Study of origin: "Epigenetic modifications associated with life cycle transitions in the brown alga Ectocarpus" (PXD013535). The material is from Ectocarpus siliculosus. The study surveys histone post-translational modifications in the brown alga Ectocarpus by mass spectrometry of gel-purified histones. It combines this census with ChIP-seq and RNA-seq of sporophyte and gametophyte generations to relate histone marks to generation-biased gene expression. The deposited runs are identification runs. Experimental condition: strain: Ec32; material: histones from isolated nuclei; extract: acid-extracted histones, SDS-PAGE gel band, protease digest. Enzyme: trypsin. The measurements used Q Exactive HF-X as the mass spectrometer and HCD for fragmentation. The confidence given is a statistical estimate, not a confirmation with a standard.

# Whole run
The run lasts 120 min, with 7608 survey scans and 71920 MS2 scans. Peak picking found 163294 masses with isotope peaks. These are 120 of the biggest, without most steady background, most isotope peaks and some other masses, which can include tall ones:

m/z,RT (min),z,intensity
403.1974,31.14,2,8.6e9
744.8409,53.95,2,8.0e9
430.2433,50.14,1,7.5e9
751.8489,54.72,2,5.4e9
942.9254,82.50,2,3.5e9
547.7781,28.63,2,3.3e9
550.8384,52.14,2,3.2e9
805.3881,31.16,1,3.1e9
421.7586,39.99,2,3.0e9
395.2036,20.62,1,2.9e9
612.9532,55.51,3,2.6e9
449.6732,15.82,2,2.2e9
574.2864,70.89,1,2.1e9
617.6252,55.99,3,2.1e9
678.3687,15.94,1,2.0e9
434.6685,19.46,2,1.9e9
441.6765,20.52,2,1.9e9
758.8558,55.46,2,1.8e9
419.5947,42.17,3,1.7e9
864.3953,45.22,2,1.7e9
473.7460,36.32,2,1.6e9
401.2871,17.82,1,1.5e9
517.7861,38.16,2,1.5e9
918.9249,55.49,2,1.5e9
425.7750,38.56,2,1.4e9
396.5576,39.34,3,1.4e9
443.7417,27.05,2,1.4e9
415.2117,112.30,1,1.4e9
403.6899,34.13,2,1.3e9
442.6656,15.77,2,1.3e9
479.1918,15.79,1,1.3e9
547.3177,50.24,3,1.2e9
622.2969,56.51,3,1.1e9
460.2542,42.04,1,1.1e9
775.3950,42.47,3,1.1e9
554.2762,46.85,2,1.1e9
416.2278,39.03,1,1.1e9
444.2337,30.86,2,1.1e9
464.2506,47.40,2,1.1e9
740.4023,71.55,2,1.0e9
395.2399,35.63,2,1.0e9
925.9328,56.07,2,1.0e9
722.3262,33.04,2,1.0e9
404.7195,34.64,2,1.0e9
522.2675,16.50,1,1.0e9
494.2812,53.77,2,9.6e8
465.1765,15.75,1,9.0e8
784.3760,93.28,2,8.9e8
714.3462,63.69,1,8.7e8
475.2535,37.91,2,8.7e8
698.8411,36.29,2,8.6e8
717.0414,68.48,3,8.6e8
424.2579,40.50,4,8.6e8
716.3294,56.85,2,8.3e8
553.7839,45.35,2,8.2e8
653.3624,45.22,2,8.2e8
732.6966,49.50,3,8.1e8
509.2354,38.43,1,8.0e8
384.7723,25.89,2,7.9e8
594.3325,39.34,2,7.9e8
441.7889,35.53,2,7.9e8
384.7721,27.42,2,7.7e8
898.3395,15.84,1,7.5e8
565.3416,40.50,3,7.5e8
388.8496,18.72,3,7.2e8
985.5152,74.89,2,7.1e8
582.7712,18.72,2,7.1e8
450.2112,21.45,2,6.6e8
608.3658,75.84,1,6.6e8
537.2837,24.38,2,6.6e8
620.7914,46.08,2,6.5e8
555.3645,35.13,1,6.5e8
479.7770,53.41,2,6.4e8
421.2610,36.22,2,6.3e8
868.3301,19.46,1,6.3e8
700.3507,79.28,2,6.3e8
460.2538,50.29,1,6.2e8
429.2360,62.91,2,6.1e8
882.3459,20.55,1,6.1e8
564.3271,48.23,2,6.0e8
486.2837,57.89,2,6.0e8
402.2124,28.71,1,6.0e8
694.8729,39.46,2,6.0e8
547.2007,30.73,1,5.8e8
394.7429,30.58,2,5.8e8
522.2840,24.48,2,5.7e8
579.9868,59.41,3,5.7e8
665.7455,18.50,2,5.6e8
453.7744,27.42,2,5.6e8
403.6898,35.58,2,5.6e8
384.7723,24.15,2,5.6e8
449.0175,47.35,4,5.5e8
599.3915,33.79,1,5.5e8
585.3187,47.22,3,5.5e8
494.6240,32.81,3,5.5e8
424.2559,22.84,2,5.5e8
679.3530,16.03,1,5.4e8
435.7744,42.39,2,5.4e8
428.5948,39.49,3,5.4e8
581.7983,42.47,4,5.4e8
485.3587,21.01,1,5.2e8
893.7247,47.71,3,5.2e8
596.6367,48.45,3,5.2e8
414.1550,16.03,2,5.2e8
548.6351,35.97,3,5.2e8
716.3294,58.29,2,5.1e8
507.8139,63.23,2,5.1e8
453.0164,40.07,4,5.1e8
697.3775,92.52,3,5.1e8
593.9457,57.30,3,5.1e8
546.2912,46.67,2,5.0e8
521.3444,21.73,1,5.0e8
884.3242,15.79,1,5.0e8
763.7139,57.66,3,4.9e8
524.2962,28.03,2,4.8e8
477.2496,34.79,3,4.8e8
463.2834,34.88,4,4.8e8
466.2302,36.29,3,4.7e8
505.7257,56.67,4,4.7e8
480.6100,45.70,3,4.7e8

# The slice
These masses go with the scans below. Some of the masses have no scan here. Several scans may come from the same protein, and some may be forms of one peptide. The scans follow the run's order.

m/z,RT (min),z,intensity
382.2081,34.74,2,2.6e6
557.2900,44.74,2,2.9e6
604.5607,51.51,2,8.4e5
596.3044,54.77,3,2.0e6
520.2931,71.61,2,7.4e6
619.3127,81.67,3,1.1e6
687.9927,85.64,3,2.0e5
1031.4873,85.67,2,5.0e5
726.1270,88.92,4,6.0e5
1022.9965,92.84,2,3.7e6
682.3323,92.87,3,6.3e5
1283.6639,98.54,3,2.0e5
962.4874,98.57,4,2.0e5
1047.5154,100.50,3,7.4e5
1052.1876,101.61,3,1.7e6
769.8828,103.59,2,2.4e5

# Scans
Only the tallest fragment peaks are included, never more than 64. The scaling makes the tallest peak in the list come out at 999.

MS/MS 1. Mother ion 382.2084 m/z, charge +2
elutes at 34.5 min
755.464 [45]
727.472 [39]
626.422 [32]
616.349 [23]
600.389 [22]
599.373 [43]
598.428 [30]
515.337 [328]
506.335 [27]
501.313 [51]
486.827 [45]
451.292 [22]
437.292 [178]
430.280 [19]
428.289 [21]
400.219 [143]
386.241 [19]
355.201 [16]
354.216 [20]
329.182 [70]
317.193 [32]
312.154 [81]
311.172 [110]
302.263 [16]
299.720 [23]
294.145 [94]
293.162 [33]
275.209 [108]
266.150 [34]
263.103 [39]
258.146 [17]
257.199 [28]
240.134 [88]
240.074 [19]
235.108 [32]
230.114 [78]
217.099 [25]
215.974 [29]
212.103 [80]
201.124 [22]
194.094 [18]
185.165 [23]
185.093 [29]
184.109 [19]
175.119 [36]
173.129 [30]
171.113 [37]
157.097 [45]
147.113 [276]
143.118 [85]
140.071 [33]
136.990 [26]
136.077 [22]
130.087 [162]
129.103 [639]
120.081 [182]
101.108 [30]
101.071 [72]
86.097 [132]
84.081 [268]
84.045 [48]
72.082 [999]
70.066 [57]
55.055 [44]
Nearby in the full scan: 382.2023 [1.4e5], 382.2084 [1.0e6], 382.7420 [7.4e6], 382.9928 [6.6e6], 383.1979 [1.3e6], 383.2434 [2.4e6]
Peak labels: 120.081: immonium F | 86.097: immonium L/I | 501.313: y5 | 263.103: b2 | 175.119: y1 | 235.108: a2 | 317.193: y3 | 616.349: y6 | 430.280: y4
Best match: FDAIAAR (90%)

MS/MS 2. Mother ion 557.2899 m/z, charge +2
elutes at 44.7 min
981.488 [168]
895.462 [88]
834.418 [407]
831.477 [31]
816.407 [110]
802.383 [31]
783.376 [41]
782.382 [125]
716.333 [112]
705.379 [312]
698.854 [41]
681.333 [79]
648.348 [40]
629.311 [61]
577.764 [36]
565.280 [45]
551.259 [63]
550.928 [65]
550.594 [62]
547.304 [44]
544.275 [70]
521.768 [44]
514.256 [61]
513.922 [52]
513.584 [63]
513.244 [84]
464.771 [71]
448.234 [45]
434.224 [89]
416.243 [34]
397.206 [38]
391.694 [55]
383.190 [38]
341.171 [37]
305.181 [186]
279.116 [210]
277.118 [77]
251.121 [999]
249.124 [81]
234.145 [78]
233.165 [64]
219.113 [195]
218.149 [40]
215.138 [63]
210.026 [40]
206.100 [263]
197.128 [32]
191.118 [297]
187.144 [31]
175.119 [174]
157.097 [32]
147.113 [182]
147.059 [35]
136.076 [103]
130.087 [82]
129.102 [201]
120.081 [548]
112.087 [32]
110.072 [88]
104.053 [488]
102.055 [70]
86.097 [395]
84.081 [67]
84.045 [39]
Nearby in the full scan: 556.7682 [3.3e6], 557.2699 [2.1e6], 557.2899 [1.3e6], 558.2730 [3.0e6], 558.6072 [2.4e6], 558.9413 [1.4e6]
Peak labels: 120.081: immonium F | 86.097: immonium L/I | 191.118: a2 | 129.102: y1-H2O | 219.113: b2 | 147.113: y1 | 782.382: y6 | 136.076: immonium Y | 110.072: immonium H | 895.462: y7 | 130.087: y1-NH3 | 681.333: y5 | 234.145: y2 | 544.275: y4 | 84.081: immonium K-NH3 | 391.694: y6^2 | 448.234: y7^2 | 521.768: y8^2 | 397.206: y3 | 341.171: y5^2
Best match: AFLTHFYSK (99%)
Likely co-fragmented peptide: MFEGTLESAK/2 at m/z 556.77, with 218.149: y2 | 279.116: b2 | 305.181: y3 | 434.224: y4 | 547.304: y5 | 705.379: y7 | 834.418: y8 | 981.488: y9

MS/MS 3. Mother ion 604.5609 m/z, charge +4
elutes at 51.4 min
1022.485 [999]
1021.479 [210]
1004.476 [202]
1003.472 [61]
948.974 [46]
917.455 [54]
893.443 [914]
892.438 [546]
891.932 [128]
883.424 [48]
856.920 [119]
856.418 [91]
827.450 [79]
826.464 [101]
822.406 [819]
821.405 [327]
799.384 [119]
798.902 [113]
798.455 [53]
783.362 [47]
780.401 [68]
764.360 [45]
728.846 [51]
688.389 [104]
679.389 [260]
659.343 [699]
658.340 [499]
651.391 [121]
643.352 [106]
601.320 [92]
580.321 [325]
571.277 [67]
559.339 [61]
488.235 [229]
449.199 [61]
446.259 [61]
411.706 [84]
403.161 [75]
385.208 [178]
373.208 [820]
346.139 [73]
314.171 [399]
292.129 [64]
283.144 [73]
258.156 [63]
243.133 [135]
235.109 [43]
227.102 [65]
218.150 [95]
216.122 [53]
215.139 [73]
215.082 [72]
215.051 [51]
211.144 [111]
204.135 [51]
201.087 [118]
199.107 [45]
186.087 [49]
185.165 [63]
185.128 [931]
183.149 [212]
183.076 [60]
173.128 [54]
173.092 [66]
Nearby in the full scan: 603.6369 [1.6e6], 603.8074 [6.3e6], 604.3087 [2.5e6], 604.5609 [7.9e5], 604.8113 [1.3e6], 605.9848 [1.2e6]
Peak labels: 893.443: y18-NH3^2 | 688.389: y6 | 559.339: y5 | 446.259: y4 | 204.135: y2 | 728.846: b15^2 | 186.087: b2 | 764.360: b16^2
Best match: ANLADKM[+15.9949]SHISTGGGASLELLEGK (60%) or anything else (40%)
Likely co-fragmented peptide: ALEAYGLDPEK/2 at m/z 603.31, with 185.128: b2 | 314.171: b3 | 373.208: y3 | 385.208: b4 | 488.235: y4 | 601.320: y5 | 658.340: y6 | 821.405: y7 | 892.438: y8 | 1021.479: y9

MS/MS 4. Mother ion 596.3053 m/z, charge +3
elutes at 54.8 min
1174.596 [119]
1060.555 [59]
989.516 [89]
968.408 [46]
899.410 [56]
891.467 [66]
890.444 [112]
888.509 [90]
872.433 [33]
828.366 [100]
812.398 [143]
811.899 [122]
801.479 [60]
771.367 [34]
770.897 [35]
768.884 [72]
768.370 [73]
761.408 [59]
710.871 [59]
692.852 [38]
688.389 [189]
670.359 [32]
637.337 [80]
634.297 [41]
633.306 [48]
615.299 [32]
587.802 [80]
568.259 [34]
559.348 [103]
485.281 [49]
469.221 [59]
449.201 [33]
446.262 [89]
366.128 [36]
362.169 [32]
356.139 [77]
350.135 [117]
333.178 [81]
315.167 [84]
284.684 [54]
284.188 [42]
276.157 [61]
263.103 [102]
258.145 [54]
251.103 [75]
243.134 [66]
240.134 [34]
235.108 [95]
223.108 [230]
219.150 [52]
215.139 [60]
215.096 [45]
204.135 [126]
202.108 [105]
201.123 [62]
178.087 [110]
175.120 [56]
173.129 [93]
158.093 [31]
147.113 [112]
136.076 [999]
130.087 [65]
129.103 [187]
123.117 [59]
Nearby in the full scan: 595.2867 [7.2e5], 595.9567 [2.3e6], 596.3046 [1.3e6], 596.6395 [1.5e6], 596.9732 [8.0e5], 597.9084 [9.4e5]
Peak labels: 688.389: y6 | 129.103: y1-H2O | 812.398: b17-H2O^2+i | 204.135: y2 | 811.899: b17-H2O^2 | 147.113: y1 | 559.348: y5 | 828.366: b9 | 888.509: y8 | 446.262: y4 | 315.167: y3-H2O | 333.178: y3 | 356.139: b3 | 130.087: y1-NH3 | 801.479: y7 | 469.221: b4 | 899.410: b10
Best match: MSHISTGGGASLELLEGK (99%)
Likely co-fragmented peptide: YSDFVNAVEKDEIEK/3 at m/z 595.95, with 251.103: b2 | 276.157: y2 | 366.128: b3 | 633.306: y5 | 761.408: y6 | 890.444: y7 | 989.516: y8 | 1060.555: y9 | 1174.596: y10

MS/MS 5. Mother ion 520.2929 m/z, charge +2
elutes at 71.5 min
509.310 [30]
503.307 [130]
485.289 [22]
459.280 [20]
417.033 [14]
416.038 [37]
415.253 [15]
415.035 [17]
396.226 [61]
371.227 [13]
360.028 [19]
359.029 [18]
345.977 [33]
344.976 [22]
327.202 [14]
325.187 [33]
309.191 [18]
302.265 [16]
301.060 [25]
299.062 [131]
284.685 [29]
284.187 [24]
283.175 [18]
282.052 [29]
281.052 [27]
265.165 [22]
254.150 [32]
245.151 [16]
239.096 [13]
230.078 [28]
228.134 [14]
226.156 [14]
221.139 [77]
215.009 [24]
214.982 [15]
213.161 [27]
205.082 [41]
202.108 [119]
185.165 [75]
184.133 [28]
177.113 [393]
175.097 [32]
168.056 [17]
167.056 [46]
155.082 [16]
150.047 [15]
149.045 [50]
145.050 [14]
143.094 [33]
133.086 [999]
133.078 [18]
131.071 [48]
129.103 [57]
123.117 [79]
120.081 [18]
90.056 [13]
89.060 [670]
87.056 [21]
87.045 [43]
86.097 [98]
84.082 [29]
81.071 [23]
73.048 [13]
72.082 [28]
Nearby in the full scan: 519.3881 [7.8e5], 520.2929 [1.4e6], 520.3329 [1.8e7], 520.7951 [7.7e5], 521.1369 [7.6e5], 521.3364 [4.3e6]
Peak labels: none
Best match: no peptide assigned

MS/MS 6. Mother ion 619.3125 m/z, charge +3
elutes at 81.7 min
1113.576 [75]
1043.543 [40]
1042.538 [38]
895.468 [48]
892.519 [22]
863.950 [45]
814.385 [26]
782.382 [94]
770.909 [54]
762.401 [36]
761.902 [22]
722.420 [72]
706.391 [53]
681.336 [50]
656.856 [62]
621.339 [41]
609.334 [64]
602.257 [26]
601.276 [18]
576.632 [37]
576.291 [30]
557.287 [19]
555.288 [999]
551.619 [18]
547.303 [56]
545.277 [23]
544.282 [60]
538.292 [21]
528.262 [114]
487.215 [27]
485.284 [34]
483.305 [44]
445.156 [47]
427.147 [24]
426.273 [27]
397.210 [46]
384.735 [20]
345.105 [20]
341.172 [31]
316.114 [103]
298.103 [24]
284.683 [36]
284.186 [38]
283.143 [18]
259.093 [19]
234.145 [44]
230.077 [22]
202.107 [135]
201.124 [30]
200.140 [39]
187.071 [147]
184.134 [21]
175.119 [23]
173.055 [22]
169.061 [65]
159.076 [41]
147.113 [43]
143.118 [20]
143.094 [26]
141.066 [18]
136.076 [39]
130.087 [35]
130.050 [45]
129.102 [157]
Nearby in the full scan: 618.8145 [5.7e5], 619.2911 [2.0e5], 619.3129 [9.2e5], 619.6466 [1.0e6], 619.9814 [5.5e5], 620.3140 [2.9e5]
Against scan 2, this peptide measures about 742.35 Da heavier. Shared peaks include scan 2's y1, y2, y3, y4, y5, y5^2, y6 and y7.
Peak labels: 129.102: y1-H2O | 187.071: b2 | 316.114: b3 | 782.382: y6 | 1113.576: y9 | 169.061: b2-H2O | 656.856: y11^2 | 544.282: y4 | 770.909: y13^2 | 706.391: y12^2 | 681.336: y5 | 895.468: y7 | 445.156: b4 | 397.210: y3 | 863.950: y15^2 | 130.050: b1 | 234.145: y2 | 147.113: y1 | 159.076: a2 | 621.339: y10^2 | 1043.543: y8+i | 136.076: immonium Y | 1042.538: y8 | 762.401: y13-NH3^2 | 130.087: y1-NH3 | 341.172: y5^2 | 814.385: b8 | 298.103: b3-H2O | 427.147: b4-H2O | 761.902: y13-H2O^2 | 557.287: y9^2
Best match: [+42.0106]-SGEEVAKAFLTHFYSK (99%)

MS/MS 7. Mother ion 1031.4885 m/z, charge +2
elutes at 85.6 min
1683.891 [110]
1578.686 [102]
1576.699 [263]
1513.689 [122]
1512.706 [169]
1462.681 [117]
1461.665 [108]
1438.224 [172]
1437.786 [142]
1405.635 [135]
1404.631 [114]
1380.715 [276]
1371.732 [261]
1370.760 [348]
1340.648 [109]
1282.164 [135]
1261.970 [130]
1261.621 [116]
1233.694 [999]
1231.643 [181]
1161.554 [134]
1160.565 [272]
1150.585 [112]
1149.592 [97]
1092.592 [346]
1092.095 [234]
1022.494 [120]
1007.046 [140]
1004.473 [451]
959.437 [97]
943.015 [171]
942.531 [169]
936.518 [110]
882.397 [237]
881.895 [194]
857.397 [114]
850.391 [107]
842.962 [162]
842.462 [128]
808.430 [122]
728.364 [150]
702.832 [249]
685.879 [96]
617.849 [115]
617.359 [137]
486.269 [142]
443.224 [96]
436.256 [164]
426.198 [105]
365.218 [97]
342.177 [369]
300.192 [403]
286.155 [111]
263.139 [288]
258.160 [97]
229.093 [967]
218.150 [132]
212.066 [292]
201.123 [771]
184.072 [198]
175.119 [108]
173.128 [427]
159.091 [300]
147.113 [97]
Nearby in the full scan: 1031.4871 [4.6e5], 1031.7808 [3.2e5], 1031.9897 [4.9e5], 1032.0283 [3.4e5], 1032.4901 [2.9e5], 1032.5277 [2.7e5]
Peak labels: 201.123: b2 | 1004.473: y8 | 173.128: a2 | 300.192: b3 | 159.091: immonium W | 1160.565: y10 | 1576.699: y14 | 702.832: y12^2 | 882.397: y15^2+i | 881.895: y15^2 | 1512.706: y14-CH4SO | 436.256: y4 | 728.364: y6 | 486.269: b4 | 1405.635: y12+i | 218.150: y2 | 1022.494: precursor-H2O^2 | 1404.631: y12 | 857.397: y7 | 1340.648: y12-CH4SO | 1461.665: y13 | 959.437: b9 | 147.113: y1 | 365.218: y3
Best match: TVVWN[+0.9840]GPM[+15.9949]GVFEYEAFAK (99%)

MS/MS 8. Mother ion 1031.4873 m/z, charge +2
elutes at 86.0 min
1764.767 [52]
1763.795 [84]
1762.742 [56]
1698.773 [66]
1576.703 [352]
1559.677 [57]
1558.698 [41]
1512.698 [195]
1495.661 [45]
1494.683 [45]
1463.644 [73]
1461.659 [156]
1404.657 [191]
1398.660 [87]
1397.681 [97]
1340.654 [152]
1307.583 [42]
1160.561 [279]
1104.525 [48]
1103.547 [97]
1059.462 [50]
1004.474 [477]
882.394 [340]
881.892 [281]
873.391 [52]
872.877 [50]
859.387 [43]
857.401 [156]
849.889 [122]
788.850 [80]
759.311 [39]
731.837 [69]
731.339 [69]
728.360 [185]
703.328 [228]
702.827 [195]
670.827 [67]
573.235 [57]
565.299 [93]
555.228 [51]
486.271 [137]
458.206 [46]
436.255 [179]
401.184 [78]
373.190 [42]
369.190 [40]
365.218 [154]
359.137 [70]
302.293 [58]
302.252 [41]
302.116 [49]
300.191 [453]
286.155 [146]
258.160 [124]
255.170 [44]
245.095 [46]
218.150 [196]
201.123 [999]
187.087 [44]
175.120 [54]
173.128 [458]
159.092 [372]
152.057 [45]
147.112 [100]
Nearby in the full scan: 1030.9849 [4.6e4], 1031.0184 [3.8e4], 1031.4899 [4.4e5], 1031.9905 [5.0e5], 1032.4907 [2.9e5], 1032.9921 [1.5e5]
The same precursor as scan 7 and at about the same time. Recurring here: scan 7's y7, y8, y10, y12, y12^2, y13, y14 and y15^2.
Peak labels: 201.123: b2 | 1004.474: y8 | 173.128: a2 | 300.191: b3 | 159.092: immonium W | 1576.703: y14 | 882.394: y15^2+i | 881.892: y15^2 | 1160.561: y10 | 703.328: y12^2+i | 218.150: y2 | 702.827: y12^2 | 1512.698: y14-CH4SO | 1404.657: y12 | 728.360: y6 | 436.255: y4 | 1461.659: y13 | 857.401: y7 | 365.218: y3 | 1340.654: y12-CH4SO | 286.155: int(VW) | 486.271: b4 | 258.160: int(VW-CO) | 849.889: y15-CH4SO^2 | 147.112: y1 | 1397.681: y13-CH4SO | 1103.547: y9 | 565.299: y5 | 788.850: y14^2 | 401.184: int(VWN[+0.9840]) | 359.137: int(WN[+0.9840]G) | 731.837: y13^2+i | 731.339: y13^2 | 670.827: y12-CH4SO^2 | 1698.773: y15-CH4SO | 1559.677: y14-NH3 | 872.877: y15-H2O^2 | 302.116: int(GPM[+15.9949]) | 245.095: int(PM[+15.9949]) | 458.206: int(VWN[+0.9840]G) | 1307.583: y11 | 1558.698: y14-H2O
Best match: TVVWN[+0.9840]GPM[+15.9949]GVFEYEAFAK (99%)

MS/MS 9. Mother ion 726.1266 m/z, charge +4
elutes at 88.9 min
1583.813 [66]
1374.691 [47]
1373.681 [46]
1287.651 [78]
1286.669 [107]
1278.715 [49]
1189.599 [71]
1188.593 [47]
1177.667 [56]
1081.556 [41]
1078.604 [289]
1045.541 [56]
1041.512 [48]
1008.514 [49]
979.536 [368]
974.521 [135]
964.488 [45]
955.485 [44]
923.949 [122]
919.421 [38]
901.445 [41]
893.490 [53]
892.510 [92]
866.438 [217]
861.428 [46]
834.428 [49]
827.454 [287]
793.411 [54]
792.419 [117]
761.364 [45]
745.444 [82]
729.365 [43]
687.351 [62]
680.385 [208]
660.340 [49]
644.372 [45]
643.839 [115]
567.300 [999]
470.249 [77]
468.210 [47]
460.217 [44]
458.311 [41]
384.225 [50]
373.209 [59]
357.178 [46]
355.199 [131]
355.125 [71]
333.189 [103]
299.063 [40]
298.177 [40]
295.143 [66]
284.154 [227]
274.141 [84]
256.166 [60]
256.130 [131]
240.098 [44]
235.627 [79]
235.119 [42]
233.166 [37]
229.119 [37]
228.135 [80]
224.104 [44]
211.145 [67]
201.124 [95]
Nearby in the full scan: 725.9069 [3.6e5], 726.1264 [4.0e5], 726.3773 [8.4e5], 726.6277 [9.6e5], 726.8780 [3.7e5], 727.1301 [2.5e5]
Peak labels: 567.300: y5 | 827.454: y7 | 284.154: y5^2 | 680.385: y6 | 974.521: y8 | 355.199: int(LSPG) | 792.419: y15^2 | 643.839: y12^2 | 1286.669: y12 | 333.189: y3 | 201.124: int(LS) | 228.135: int(VQ) | 235.627: y4^2 | 470.249: y4 | 1189.599: y11 | 211.145: int(PL) | 295.143: int(FF) | 1583.813: y15 | 687.351: y13^2 | 256.166: b3 | 384.225: b4 | 1374.691: y13+i | 1373.681: y13 | 357.178: int(QDL) | 964.488: b18^2 | 460.217: int(PGSAF) | 955.485: b18-H2O^2 | 235.119: int(HP) | 1081.556: y19^2 | 298.177: int(PLS) | 229.119: int(DL)
Best match: VGVQQDLFFFHPLSPGSAFFLPHGTR (99%)
Likely co-fragmented peptide: TATVVSFTWGLLR/2 at m/z 725.91, with 274.141: b3 | 373.209: b4 | 458.311: y4 | 892.510: y7 | 979.536: y8 | 1078.604: y9 | 1177.667: y10 | 1278.715: y11

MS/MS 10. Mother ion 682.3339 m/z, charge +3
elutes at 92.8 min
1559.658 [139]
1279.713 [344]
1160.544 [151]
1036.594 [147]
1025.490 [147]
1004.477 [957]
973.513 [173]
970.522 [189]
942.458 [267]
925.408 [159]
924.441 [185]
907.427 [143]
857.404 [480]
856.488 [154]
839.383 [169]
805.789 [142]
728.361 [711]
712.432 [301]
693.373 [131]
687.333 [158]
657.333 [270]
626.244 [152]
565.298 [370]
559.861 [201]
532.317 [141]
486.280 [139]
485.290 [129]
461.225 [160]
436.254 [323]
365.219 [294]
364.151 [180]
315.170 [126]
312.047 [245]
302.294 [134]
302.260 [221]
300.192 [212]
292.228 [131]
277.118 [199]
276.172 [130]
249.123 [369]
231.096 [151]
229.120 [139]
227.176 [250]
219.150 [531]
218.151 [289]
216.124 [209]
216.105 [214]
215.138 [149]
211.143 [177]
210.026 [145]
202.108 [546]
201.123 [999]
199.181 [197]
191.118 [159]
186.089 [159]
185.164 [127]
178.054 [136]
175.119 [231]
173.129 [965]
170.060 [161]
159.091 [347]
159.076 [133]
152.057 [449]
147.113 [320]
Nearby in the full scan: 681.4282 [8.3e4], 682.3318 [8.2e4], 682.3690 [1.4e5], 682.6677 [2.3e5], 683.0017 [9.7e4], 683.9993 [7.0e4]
Relative to scan 8, the neutral mass is about 16.98 Da lighter. The peaks in common include that scan's y1, y2, y3, y4, y5, y6, y7 and y8.
Peak labels: 201.123: b2 | 173.129: a2 | 1004.477: y8 | 728.361: y6 | 857.404: y7 | 565.298: y5 | 249.123: int(FE-CO) | 159.091: immonium W | 436.254: y4 | 147.113: y1 | 365.219: y3 | 218.151: y2 | 657.333: b6 | 942.458: b9 | 300.192: b3 | 277.118: int(FE) | 924.441: b9-H2O | 364.151: int(YEA) | 839.383: y7-H2O
Best match: TVVWNGPMGVFEYEAFAK (99%)

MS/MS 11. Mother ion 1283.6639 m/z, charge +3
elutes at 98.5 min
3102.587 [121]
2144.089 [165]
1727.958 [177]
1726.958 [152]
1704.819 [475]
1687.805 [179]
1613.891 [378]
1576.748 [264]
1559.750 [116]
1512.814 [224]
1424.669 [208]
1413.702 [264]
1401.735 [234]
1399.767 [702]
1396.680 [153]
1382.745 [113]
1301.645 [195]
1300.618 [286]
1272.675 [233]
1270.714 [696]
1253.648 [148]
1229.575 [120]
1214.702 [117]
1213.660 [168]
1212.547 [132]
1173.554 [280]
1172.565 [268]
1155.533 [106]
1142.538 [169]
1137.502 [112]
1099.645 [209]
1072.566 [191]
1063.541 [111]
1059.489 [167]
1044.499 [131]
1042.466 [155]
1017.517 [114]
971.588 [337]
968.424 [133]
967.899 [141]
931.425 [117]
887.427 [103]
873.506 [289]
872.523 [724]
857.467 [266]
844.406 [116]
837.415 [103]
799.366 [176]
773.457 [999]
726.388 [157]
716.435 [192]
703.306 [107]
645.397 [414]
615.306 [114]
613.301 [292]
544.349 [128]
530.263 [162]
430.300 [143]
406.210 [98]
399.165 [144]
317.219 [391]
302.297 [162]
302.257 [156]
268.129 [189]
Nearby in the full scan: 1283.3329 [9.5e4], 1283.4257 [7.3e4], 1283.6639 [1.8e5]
Peak labels: 773.457: y8 | 872.523: y9 | 1399.767: y14 | 1270.714: y13 | 1704.819: b16 | 645.397: y6 | 317.219: y3 | 1613.891: y16 | 971.588: y10 | 1300.618: b13 | 1172.565: b11 | 1413.702: b14 | 1576.748: b15 | 1512.814: y15 | 1099.645: y11 | 716.435: y7 | 1687.805: b16-NH3 | 1727.958: y17+i | 799.366: b8-NH3 | 1059.489: b10 | 530.263: int(PTSML) | 1042.466: b10-NH3 | 1396.680: b14-NH3 | 1726.958: y17 | 430.300: y4 | 1212.547: b12-NH3 | 544.349: y5 | 1229.575: b12 | 931.425: b9 | 1559.750: b15-NH3 | 1382.745: y14-NH3 | 1063.541: y21-NH3^2 | 703.306: b7 | 1155.533: b11-NH3
Best match: FANNGAQLDQLGALYQPTSMLTIEGNQVVGATNIVAK as its M+2 isotope (99%)

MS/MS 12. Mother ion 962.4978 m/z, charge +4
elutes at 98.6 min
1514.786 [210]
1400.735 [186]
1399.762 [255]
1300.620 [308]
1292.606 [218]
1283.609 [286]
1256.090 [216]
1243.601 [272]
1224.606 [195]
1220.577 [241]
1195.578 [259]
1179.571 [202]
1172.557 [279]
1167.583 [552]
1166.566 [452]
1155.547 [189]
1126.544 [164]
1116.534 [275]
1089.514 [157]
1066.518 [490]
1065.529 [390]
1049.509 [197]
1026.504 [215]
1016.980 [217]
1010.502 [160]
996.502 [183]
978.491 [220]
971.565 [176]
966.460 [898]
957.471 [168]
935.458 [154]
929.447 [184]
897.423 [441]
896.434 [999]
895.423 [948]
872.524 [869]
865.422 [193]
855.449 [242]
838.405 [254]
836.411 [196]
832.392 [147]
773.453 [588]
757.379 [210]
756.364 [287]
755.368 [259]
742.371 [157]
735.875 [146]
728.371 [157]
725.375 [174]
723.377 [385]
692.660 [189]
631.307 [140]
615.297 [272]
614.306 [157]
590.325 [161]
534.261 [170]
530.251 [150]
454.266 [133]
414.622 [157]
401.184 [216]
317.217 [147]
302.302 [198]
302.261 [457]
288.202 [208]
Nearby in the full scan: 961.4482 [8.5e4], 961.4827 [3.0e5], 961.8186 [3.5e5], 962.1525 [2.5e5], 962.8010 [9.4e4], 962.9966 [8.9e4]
Peak labels: 872.524: y9 | 773.453: y8 | 1300.620: b13 | 1283.609: b13-NH3 | 1172.557: b11 | 1399.762: y14 | 1155.547: b11-NH3 | 317.217: y3
Best match: FANNGAQLDQLGALYQPTSMLTIEGNQVVGATNIVAK (60%) or anything else (40%)

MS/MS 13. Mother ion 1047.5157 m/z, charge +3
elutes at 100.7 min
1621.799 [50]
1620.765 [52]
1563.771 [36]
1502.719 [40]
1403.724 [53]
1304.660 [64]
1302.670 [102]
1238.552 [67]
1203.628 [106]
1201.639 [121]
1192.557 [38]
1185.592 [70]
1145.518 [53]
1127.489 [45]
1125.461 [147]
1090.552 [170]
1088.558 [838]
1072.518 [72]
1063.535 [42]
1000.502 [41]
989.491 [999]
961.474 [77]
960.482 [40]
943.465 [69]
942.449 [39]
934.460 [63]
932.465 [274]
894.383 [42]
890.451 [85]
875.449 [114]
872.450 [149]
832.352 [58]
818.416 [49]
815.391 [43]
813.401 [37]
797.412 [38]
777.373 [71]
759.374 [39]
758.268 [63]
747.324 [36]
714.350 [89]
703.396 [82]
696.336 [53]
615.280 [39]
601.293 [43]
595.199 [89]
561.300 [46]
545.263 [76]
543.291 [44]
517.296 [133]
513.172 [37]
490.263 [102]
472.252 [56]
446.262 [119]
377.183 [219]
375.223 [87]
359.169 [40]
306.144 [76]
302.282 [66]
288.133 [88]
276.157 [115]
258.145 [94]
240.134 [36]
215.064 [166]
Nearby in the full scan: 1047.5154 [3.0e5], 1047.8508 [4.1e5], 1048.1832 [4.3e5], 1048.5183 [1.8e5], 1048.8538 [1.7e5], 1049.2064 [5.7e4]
Peak labels: 989.491: y11 | 1088.558: y12 | 932.465: y10 | 377.183: b4 | 1090.552: b11 | 872.450: b9-H2O | 517.296: y5 | 1201.639: y13 | 446.262: y4 | 276.157: y2 | 875.449: y9 | 1203.628: b12 | 490.263: b5 | 1302.670: y14 | 258.145: y2-H2O | 288.133: b3-H2O | 375.223: y3 | 890.451: b9 | 703.396: y7 | 306.144: b3 | 1072.518: b11-H2O | 777.373: b8 | 1185.592: b12-H2O | 1304.660: b13 | 472.252: b5-H2O | 1403.724: y15 | 1620.765: y17 | 818.416: y8 | 561.300: b6 | 543.291: b6-H2O | 359.169: b4-H2O | 1502.719: b15-H2O | 759.374: b8-H2O | 1563.771: y16
Best match: GTFAIADTLAEITSEGC[+57.0215]TTIVGGGDSVAAVEK (99%)

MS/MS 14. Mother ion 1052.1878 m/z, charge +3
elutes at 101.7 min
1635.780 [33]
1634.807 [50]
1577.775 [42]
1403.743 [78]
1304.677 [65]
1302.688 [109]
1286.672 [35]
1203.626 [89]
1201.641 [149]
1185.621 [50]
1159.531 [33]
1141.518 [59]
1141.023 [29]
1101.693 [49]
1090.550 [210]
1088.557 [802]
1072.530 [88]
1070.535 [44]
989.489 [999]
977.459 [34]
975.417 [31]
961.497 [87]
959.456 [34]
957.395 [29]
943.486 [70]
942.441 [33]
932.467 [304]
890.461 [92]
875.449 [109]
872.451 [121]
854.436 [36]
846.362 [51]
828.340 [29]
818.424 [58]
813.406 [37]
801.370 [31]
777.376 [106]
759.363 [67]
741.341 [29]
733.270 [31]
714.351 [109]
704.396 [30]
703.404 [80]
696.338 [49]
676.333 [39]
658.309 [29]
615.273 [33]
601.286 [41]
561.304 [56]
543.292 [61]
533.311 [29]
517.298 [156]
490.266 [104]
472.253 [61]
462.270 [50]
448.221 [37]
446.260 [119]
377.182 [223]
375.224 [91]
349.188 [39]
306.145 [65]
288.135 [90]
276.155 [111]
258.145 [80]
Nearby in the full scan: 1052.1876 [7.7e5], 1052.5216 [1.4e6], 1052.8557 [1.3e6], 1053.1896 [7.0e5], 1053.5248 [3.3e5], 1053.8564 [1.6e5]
Relative to scan 13, this peptide measures about 14.02 Da heavier. Shared peaks include scan 13's y8, y9, y10, y11, y12, y13, y14 and y15. Shifted by that mass: scan 13's y17 to 1634.807.
Peak labels: 989.489: y11 | 1088.557: y12 | 932.467: y10 | 377.182: b4 | 1090.550: b11 | 517.298: y5 | 1201.641: y13 | 872.451: b9-H2O | 446.260: y4 | 276.155: y2 | 1302.688: y14 | 875.449: y9 | 777.376: b8 | 490.266: b5 | 890.461: b9 | 375.224: y3 | 288.135: b3-H2O | 1203.626: b12 | 1072.530: b11-H2O | 961.497: b10 | 258.145: y2-H2O | 703.404: y7 | 1403.743: y15 | 943.486: b10-H2O | 759.363: b8-H2O | 306.145: b3 | 1304.677: b13 | 472.253: b5-H2O | 543.292: b6-H2O | 818.424: y8 | 561.304: b6 | 1634.807: y17 | 462.270: a5 | 1185.621: b12-H2O | 1577.775: b16 | 349.188: a4 | 676.333: b7 | 1286.672: b13-H2O | 533.311: a6
Best match: GTFAIADTLAEITSEGC[+71.0371]TTIVGGGDSVAAVEK (90%)

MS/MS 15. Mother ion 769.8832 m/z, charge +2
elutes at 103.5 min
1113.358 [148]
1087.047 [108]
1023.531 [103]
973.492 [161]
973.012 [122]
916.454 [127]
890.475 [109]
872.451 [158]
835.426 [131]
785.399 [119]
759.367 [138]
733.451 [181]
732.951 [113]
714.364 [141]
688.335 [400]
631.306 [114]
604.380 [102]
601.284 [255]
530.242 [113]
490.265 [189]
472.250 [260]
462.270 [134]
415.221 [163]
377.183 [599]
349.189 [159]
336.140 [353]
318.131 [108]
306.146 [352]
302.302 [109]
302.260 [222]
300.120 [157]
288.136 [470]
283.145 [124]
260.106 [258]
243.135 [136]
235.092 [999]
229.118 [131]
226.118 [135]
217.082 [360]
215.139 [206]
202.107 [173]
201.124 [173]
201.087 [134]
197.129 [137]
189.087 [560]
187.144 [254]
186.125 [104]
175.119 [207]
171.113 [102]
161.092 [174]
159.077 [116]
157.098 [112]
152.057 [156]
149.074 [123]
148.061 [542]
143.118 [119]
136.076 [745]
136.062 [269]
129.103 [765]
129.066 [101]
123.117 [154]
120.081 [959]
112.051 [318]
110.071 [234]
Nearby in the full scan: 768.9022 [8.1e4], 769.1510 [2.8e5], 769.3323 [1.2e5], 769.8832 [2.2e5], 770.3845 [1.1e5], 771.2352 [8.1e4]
Relative to scan 13, the neutral mass is about 1601.77 Da lighter. Recurring here: that scan's b3, b4 and b5.
Peak labels: 235.092: y2 | 120.081: immonium F | 377.183: b4 | 148.061: y1 | 288.136: b3-H2O | 217.082: y2-H2O | 336.140: y3 | 306.146: b3 | 472.250: b5-H2O | 490.265: b5 | 415.221: int(TLAE) | 349.189: a4 | 872.451: b9-H2O | 759.367: b8-H2O | 462.270: a5 | 159.077: b2 | 890.475: b9 | 318.131: y3-H2O
Best match: GTFAIADTLAEITSE (99%)

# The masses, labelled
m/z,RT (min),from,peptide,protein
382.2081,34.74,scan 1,FDAIAAR,threonine--tRNA ligase (D8LFY0)
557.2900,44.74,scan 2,AFLTHFYSK,Nuclear transport factor 2 (D7G0E5)
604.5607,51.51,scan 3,ANLADKM[+15.9949]SHISTGGGASLELLEGK (uncertain),"Phosphoglycerate kinase (D8LFP9), if the peptide is right"
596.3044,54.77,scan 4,MSHISTGGGASLELLEGK,Phosphoglycerate kinase (D8LFP9)
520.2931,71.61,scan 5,unknown,-
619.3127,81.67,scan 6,[+42.0106]-SGEEVAKAFLTHFYSK,Nuclear transport factor 2 (D7G0E5)
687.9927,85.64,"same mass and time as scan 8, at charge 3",TVVWN[+0.9840]GPM[+15.9949]GVFEYEAFAK,Phosphoglycerate kinase (D8LFP9)
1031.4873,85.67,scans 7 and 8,TVVWN[+0.9840]GPM[+15.9949]GVFEYEAFAK,Phosphoglycerate kinase (D8LFP9)
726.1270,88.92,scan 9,VGVQQDLFFFHPLSPGSAFFLPHGTR,threonine--tRNA ligase (D8LFY0)
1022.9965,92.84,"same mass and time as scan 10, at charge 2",TVVWNGPMGVFEYEAFAK,Phosphoglycerate kinase (D8LFP9)
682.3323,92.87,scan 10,TVVWNGPMGVFEYEAFAK,Phosphoglycerate kinase (D8LFP9)
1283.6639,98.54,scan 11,FANNGAQLDQLGALYQPTSMLTIEGNQVVGATNIVAK as its M+2 isotope,Nuclear transport factor 2 (D7G0E5)
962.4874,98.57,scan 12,FANNGAQLDQLGALYQPTSMLTIEGNQVVGATNIVAK (uncertain),"Nuclear transport factor 2 (D7G0E5), if the peptide is right"
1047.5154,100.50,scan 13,GTFAIADTLAEITSEGC[+57.0215]TTIVGGGDSVAAVEK,Phosphoglycerate kinase (D8LFP9)
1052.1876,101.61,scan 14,GTFAIADTLAEITSEGC[+71.0371]TTIVGGGDSVAAVEK,Phosphoglycerate kinase (D8LFP9)
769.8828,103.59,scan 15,GTFAIADTLAEITSE,Phosphoglycerate kinase (D8LFP9)

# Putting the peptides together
- Scans 1 and 9: 2 peptides of threonine--tRNA ligase (Esi_0152_0057, D8LFY0). These scans cover residues 95-101 and 401-426 of its 704 residues.
- Scans 2, 6 and 11: 3 peptides of Nuclear transport factor 2 (Esi_0040_0114, D7G0E5). These scans cover residues 2-54 of its 124 residues. Scan 12 may belong here too.
- Scans 4, 7, 8, 10, 13, 14 and 15: 4 peptides of Phosphoglycerate kinase (Esi_0151_0005, D8LFP9). These scans cover residues 360-409 and 416-433 of its 444 residues. Scan 3 may belong here too.